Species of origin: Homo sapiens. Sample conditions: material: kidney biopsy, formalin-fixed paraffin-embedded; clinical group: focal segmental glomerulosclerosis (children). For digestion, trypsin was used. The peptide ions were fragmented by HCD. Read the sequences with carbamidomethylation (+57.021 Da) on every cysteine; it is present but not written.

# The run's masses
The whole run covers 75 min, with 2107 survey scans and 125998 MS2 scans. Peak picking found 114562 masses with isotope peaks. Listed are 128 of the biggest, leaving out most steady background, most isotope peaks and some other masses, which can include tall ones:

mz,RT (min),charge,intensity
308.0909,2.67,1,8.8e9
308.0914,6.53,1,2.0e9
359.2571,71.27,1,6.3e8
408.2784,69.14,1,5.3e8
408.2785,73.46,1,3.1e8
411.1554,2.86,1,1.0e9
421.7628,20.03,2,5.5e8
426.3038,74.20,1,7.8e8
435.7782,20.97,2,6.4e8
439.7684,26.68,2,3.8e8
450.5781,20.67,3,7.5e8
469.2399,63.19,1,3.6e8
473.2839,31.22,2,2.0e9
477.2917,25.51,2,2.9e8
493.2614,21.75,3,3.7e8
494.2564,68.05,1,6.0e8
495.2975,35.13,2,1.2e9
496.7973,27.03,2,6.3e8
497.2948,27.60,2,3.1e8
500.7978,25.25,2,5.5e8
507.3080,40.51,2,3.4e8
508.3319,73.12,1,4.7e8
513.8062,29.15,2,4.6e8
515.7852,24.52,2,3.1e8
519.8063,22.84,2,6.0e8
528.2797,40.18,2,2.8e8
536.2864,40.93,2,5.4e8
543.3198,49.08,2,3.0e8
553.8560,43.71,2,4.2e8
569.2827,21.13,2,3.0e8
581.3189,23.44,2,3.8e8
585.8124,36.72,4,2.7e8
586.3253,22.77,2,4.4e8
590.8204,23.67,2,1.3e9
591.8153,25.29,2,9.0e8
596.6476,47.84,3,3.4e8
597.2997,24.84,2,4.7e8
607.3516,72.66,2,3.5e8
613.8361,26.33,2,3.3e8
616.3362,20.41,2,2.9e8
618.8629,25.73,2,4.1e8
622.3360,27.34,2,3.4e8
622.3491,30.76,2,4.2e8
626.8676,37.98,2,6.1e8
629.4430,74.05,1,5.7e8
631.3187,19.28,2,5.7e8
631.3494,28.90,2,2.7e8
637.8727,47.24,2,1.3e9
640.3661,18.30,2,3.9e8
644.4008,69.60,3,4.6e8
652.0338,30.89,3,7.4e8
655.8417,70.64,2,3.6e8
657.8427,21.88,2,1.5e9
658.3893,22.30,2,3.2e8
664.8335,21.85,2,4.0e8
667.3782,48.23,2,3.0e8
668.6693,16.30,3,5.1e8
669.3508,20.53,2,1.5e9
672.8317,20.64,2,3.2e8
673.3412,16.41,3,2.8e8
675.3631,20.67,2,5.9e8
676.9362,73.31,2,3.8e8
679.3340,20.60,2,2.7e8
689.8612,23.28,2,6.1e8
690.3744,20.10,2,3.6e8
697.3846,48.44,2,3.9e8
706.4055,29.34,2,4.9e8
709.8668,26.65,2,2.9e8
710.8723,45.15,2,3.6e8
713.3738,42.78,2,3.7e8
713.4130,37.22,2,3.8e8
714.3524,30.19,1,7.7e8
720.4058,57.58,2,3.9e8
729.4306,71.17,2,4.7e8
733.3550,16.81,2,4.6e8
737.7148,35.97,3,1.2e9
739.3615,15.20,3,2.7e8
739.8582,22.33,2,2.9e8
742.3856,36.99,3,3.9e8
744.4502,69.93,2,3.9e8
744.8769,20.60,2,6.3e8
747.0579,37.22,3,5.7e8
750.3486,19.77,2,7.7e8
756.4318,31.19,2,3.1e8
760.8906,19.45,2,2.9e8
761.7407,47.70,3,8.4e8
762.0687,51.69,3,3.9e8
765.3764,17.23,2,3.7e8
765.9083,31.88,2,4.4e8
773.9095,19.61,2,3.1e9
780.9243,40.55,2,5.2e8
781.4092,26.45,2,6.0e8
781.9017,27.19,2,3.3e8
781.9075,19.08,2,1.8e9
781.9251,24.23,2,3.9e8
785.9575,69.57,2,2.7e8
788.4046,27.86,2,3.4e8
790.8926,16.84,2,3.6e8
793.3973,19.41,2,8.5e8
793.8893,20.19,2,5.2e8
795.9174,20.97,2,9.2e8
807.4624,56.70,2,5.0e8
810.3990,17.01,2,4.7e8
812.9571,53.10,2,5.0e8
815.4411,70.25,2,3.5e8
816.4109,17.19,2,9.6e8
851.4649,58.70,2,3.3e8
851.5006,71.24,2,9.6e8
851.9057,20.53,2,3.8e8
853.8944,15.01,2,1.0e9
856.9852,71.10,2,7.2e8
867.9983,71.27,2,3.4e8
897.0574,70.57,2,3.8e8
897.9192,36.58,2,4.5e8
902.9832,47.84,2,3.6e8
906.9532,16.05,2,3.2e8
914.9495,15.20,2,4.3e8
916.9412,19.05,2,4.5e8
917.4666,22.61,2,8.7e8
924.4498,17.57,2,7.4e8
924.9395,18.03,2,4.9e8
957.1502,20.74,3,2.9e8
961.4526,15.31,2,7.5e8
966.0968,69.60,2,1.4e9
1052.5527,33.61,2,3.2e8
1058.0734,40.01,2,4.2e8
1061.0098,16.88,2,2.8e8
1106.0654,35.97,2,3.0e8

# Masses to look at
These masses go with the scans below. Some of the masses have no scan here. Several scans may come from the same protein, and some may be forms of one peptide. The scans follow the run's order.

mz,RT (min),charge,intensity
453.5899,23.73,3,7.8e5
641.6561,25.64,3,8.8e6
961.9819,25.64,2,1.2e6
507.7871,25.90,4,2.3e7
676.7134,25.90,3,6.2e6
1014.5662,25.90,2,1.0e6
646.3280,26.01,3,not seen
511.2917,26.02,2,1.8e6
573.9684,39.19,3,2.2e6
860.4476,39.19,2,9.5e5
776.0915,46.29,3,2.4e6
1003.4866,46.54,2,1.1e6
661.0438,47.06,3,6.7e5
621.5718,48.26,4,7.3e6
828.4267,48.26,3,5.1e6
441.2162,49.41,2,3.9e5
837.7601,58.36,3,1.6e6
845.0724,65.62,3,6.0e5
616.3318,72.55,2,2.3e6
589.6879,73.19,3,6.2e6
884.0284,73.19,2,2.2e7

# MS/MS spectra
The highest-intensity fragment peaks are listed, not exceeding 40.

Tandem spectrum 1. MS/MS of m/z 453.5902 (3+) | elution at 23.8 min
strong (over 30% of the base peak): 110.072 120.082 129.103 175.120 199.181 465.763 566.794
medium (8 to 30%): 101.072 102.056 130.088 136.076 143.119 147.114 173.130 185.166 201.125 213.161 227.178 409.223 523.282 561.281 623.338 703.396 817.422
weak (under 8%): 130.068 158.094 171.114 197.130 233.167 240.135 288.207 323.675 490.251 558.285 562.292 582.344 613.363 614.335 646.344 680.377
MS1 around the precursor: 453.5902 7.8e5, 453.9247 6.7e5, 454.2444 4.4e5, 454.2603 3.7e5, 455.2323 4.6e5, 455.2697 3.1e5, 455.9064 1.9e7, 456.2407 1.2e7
Peak identities:
  175.120 y1
  490.251 y3
  561.281 y4
  703.396 y5
  817.422 y6
  409.223 y6^2
  465.763 y7^2
  523.282 y8^2
  566.794 y9^2
  623.338 y10^2
  227.178 b2
  158.094 y1-NH3
  558.285 y9-NH3^2
  614.335 y10-H2O^2
  199.181 a2
  173.130 IS-CO internal
  201.125 IS internal
  102.056 Imm-E
Interpretation: LISDINK[Methyl]AWER, probability 90%

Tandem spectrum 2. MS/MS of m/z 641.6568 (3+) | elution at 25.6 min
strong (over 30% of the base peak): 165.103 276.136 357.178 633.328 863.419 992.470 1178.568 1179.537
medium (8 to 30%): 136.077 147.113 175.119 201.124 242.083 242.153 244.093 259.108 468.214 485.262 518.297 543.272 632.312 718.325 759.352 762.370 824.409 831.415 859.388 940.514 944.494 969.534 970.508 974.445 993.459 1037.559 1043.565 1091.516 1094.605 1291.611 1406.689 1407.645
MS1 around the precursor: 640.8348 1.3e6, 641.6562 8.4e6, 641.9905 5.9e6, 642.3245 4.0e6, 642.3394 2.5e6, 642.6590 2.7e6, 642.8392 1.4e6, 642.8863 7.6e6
Peak identities:
  147.113 y1
  518.297 y4
  633.328 y5
  762.370 y6
  863.419 y7
  992.470 y8
  1091.516 y9
  1178.568 y10
  1406.689 y12
  276.136 b2
  632.312 b5
  824.409 b14^2
  974.445 y8-H2O
  759.352 y13-NH3^2
  259.108 b2-NH3
  201.124 IS internal
  242.153 QI internal
  357.178 IQD internal
Interpretation: FQIQDISVETEDNKEK, probability 99%

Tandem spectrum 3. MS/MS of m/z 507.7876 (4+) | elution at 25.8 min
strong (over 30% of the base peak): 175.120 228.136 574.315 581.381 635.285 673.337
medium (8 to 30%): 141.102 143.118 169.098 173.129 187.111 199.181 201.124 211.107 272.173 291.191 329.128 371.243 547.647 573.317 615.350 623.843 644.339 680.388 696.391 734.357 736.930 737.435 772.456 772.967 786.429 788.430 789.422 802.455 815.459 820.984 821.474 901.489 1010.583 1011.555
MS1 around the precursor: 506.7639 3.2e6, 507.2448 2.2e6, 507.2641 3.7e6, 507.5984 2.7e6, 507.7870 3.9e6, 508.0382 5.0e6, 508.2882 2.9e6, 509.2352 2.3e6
Peak identities:
  175.120 y1
  272.173 y2
  371.243 y3
  581.381 y5
  291.191 y5^2
  696.391 y6
  574.315 y10^2
  623.843 y11^2
  680.388 y12^2
  736.930 y13^2
  772.456 y14^2
  820.984 y15^2
  547.647 y15^3
  228.136 b2
  211.107 b2-NH3
  141.102 PA-CO internal
  169.098 PA internal
  329.128 CPA internal
  737.435 y13^2 iso1
Interpretation: VQCPALIVHGEKDPLVPR, probability 99%

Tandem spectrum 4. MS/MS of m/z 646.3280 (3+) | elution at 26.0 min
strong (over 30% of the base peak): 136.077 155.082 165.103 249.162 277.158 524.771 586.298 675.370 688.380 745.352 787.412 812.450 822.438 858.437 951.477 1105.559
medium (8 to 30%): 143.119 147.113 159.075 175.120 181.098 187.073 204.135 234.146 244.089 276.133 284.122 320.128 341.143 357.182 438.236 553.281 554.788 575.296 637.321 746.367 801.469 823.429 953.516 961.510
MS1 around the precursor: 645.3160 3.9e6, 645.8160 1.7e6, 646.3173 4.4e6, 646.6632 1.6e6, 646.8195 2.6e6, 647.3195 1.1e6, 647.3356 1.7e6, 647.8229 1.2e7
Peak identities: no ion series assigned
Interpretation: no peptide assigned

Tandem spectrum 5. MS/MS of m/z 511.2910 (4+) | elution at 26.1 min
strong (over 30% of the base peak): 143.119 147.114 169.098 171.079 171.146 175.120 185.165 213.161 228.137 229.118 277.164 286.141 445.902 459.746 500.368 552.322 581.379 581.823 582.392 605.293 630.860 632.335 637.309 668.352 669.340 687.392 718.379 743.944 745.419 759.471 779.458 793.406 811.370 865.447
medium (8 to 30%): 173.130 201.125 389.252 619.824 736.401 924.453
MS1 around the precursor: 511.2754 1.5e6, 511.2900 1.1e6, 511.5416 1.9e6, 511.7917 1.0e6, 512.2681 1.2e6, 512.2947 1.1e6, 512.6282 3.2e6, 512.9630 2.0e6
Peak identities:
  175.120 y1
  581.379 y5
  630.860 y11^2
  687.392 y12^2
  743.944 y13^2
  779.458 y14^2
  552.322 y15^3
  228.137 b2
  669.340 b6
Interpretation: VQCPALIVHGEK[Methyl]DPLVPR, probability 25% / VQCPALIVHGE[Methyl]KDPLVPR, probability 10% / VQCPALIVHGEKD[Methyl]PLVPR, probability 5% / none of these, probability 60%
These differ only in where the modification sits.

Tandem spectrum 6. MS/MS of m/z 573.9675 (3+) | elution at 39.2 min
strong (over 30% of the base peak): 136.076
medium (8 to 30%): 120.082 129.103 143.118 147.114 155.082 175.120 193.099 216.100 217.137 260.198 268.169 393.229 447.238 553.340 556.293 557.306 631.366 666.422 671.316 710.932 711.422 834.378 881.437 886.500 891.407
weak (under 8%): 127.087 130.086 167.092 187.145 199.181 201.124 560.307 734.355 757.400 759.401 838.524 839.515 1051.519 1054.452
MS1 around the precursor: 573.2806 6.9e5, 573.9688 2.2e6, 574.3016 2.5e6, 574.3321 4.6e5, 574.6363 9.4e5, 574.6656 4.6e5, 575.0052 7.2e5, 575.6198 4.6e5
Peak identities:
  175.120 y1
  393.229 y3
  556.293 y4
  671.316 y5
  834.378 y6
  891.407 y7
  1054.452 y8
  553.340 b5
  666.422 b6
  886.500 b8
  268.169 b5-H2O^2
  120.082 Imm-F
  136.076 Imm-Y
Interpretation: K[Methyl]PLEALYGYDYFAR, probability 65% / KPLE[Methyl]ALYGYDYFAR, probability 20% / none of these, probability 15%
These differ only in where the modification sits.

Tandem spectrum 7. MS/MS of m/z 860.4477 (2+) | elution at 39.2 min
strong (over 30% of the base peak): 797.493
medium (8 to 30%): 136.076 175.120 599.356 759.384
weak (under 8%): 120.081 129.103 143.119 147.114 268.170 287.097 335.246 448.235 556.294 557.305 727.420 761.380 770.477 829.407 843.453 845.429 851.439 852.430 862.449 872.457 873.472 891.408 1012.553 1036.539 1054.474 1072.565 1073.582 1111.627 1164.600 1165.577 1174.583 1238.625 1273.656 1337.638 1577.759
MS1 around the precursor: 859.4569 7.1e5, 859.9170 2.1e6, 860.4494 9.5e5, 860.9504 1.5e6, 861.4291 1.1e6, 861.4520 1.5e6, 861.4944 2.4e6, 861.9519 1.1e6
Peak identities:
  175.120 y1
  556.294 y4
  891.408 y7
  1054.474 y8
  1577.759 y13
  1164.600 b10
  335.246 b3-H2O
  851.439 precursor-H2O^2
  120.081 Imm-F
  136.076 Imm-Y
Interpretation: K[Methyl]PLEALYGYDYFAR, probability 40% / none of these, probability 60%

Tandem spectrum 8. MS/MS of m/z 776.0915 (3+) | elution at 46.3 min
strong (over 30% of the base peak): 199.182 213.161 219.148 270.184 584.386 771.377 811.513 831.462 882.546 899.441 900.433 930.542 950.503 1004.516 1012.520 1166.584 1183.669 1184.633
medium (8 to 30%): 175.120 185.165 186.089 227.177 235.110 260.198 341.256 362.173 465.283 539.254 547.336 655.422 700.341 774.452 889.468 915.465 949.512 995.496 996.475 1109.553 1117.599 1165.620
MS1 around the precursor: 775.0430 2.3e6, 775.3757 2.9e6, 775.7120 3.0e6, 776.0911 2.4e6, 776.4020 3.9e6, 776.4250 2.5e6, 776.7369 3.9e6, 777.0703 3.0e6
Peak identities:
  175.120 y1
  700.341 y5
  771.377 y6
  899.441 y7
  1012.520 y8
  774.452 b7
  831.462 b8
  930.542 b9
  995.496 y8-NH3
Interpretation: K[Methyl]FANSLVGVQQQLQAFNTYR, probability 35% / none of these, probability 65%

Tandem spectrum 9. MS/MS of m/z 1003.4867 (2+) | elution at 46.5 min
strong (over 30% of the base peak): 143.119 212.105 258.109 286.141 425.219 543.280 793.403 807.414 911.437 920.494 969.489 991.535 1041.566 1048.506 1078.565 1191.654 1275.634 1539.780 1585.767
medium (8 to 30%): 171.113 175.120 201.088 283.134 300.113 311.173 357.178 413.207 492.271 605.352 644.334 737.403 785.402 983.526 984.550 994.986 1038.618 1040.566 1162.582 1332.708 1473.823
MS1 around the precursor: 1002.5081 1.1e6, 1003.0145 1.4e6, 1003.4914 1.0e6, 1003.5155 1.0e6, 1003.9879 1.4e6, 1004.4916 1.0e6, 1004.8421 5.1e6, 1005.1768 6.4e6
Peak identities:
  175.120 y1
  911.437 y7
  1048.506 y8
  1275.634 y10
  1585.767 y13
  793.403 y13^2
  201.088 b2
  258.109 b3
  994.986 precursor-NH3^2
  311.173 PNV internal
  425.219 PNVN internal
Interpretation: [Formyl]-TAGYPNVNIHNFTTSWR, probability 30% / none of these, probability 70%

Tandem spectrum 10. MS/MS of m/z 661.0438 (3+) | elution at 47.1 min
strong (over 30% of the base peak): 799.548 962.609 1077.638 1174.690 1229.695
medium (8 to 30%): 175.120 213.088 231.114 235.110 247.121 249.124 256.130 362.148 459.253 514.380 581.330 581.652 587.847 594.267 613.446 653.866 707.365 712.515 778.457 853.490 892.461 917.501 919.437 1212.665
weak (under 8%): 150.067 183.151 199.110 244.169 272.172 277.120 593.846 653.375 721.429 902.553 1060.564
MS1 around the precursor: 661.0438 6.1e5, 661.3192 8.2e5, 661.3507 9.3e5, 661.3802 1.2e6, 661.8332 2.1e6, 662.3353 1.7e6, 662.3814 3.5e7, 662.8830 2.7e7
Peak identities:
  175.120 y1
  721.429 y13^2
  778.457 y14^2
  653.866 b11^2
  459.253 y4-NH3
Interpretation: [Formyl]-FLHNSILRPSLQASTLR, probability 30% / none of these, probability 70%

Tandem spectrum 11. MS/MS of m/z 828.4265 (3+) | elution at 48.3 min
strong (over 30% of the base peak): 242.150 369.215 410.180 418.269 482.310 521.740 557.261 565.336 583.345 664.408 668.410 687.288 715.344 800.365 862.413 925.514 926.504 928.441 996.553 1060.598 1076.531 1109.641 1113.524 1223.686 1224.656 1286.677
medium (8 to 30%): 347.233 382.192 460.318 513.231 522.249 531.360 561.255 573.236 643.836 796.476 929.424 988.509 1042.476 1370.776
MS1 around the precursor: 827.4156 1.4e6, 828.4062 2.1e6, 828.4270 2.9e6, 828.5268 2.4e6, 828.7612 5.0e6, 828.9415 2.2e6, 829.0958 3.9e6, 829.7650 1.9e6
Peak identities:
  418.269 y4
  531.360 y5
  668.410 y6
  796.476 y7
  925.514 y8
  996.553 y9
  1109.641 y10
  1223.686 y11
  1370.776 y12
  410.180 b4
  573.236 b5
  687.288 b6
  800.365 b7
  928.441 b8
  1042.476 b9
  521.740 b9^2
  1113.524 b10
  557.261 b10^2
  513.231 b9-NH3^2
  242.150 LQ internal
Interpretation: SNAHYNLQNAFNLAEQHLGLTK, probability 99%

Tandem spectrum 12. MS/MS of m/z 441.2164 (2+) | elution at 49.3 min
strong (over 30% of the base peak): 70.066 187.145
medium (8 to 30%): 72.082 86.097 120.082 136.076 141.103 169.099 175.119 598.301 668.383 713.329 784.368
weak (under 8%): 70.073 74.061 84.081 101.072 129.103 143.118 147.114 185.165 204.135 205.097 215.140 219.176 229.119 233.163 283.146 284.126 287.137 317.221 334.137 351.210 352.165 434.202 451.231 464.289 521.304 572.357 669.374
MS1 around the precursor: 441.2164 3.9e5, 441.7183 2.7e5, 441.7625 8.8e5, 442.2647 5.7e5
Peak identities:
  175.119 y1
  451.231 y3
  598.301 y4
  713.329 y5
  784.368 y6
  169.099 b2
  284.126 b3
  287.137 y2-NH3
  434.202 y3-NH3
  141.103 a2
  70.066 Imm-P
  120.082 Imm-F
Interpretation: PADFFER, probability 99%

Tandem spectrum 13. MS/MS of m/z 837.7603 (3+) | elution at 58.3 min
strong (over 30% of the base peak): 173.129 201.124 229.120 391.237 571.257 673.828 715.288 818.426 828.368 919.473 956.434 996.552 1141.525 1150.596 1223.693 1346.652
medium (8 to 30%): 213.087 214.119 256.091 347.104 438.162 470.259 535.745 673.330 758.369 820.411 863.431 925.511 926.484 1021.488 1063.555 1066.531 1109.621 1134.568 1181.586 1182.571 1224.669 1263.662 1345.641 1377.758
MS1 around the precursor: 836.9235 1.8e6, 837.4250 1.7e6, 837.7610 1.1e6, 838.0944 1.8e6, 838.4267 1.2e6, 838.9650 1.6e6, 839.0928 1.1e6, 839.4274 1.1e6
Peak identities: no ion series assigned
Interpretation: not identified

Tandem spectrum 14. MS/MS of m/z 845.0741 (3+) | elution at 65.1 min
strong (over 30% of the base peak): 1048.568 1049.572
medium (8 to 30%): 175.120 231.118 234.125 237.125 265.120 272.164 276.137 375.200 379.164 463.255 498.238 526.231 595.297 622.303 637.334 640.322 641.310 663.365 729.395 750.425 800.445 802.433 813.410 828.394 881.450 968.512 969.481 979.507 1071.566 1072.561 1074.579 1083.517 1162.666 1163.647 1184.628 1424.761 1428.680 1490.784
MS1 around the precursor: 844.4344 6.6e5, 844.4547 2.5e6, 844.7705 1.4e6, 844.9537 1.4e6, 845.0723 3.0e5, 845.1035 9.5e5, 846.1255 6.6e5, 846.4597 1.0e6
Peak identities:
  175.120 y1
  637.334 y5
  750.425 y6
  881.450 y7
  1083.517 y9
  231.118 b2
  640.322 b6-H2O
Interpretation: MVIWGANAYVTDEDSMIYEGIR, probability 90%
Likely co-fragmented peptide: TYNFLPEFLVSTQK, 2+, precursor 843.95. Ions: b2 265.120, b3 379.164, y4 463.255, b4 526.231, y9 1048.568

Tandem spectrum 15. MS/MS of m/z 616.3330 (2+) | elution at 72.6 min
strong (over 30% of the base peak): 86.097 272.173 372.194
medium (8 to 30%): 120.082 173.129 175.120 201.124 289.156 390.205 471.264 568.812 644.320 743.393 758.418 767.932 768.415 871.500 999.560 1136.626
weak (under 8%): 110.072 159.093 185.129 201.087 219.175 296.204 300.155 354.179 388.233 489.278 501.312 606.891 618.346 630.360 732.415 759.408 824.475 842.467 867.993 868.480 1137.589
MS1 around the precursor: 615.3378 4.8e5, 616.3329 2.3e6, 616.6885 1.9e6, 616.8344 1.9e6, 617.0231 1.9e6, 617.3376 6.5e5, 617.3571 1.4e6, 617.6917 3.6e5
Peak identities:
  175.120 y1
  272.173 y2
  644.320 y5
  743.393 y6
  372.194 y6^2
  842.467 y7
  289.156 b2
  390.205 b3
  489.278 b4
  471.264 b4-H2O
  173.129 TV-CO internal
  201.124 TV internal
  86.097 Imm-L/I
  120.082 Imm-F
  159.093 Imm-W
Interpretation: [Formyl]-LFTVVAWDPR, probability 90%

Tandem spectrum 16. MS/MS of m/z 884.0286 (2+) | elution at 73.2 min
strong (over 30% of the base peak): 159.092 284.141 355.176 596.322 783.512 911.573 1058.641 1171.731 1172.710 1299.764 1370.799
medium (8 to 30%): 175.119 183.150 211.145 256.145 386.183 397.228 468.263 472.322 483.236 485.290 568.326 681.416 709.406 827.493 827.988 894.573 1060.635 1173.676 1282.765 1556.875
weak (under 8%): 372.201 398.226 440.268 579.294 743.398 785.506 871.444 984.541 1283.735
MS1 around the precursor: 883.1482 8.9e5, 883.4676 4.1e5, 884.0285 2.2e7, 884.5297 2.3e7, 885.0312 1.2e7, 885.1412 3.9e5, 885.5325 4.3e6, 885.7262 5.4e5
Peak identities:
  175.119 y1
  472.322 y4
  783.512 y7
  911.573 y8
  1058.641 y9
  1171.731 y10
  1299.764 y11
  1370.799 y12
  1556.875 y13
  827.493 y14^2
  211.145 b2
  397.228 b3
  468.263 b4
  596.322 b5
  709.406 b6
  984.541 b8
  1282.765 y11-NH3
  579.294 b5-NH3
  183.150 a2
  440.268 a4
  568.326 a5
  681.416 a6
  256.145 PW-CO internal
  284.141 PW internal
  355.176 PWA internal
  386.183 WAQ internal
  483.236 PWAQ internal
  159.092 Imm-W
  827.988 y14^2 iso1
Interpretation: LPWAQLFQPTIALLR, probability 99%

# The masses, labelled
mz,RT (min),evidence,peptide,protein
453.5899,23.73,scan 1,LISDINK[Methyl]AWER,SPTBN1 (or a close relative)
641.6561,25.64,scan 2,FQIQDISVETEDNKEK,SPTBN1 (or a close relative)
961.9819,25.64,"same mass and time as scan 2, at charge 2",FQIQDISVETEDNKEK,SPTBN1 (or a close relative)
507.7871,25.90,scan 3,VQCPALIVHGEKDPLVPR,BPHL
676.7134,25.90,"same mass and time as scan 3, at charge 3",VQCPALIVHGEKDPLVPR,BPHL
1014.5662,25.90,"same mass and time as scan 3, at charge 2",VQCPALIVHGEKDPLVPR,BPHL
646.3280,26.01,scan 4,unassigned,-
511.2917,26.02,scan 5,VQCPALIVHGEK[Methyl]DPLVPR (only a guess),"BPHL, if the peptide is right"
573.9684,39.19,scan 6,K[Methyl]PLEALYGYDYFAR (site uncertain),BPHL
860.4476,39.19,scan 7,K[Methyl]PLEALYGYDYFAR (only a guess),"BPHL, if the peptide is right"
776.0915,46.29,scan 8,K[Methyl]FANSLVGVQQQLQAFNTYR (only a guess),"SPTBN1, if the peptide is right"
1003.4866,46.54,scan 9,[Formyl]-TAGYPNVNIHNFTTSWR (only a guess),"SPTBN1, if the peptide is right"
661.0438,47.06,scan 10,[Formyl]-FLHNSILRPSLQASTLR (only a guess),"GGT5, if the peptide is right"
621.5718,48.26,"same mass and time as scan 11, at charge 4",SNAHYNLQNAFNLAEQHLGLTK,SPTBN1
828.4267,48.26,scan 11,SNAHYNLQNAFNLAEQHLGLTK,SPTBN1
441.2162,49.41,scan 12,PADFFER,BPHL
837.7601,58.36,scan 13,unassigned,-
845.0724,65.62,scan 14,MVIWGANAYVTDEDSMIYEGIR,BPHL
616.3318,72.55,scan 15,[Formyl]-LFTVVAWDPR,BPHL
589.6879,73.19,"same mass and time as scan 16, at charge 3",LPWAQLFQPTIALLR,GGT5
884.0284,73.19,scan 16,LPWAQLFQPTIALLR,GGT5

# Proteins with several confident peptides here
- Scans 1, 2 and 11: 3 peptides of Spectrin beta chain, non-erythrocytic 1 (SPTBN1, Q01082). These scans cover residues 157-172, 228-249 and 388-398 of its 2364 residues. 2 of the peptides could also come from a close relative. Scans 8 and 9 may belong here too.
- Scans 3, 6, 12, 14 and 15: 5 peptides of Serine hydrolase BPHL (BPHL, Q86WA6). These scans cover residues 88-97, 110-116, 159-180, 191-204 and 232-249 of its 291 residues. Scans 5 and 7 may belong here too.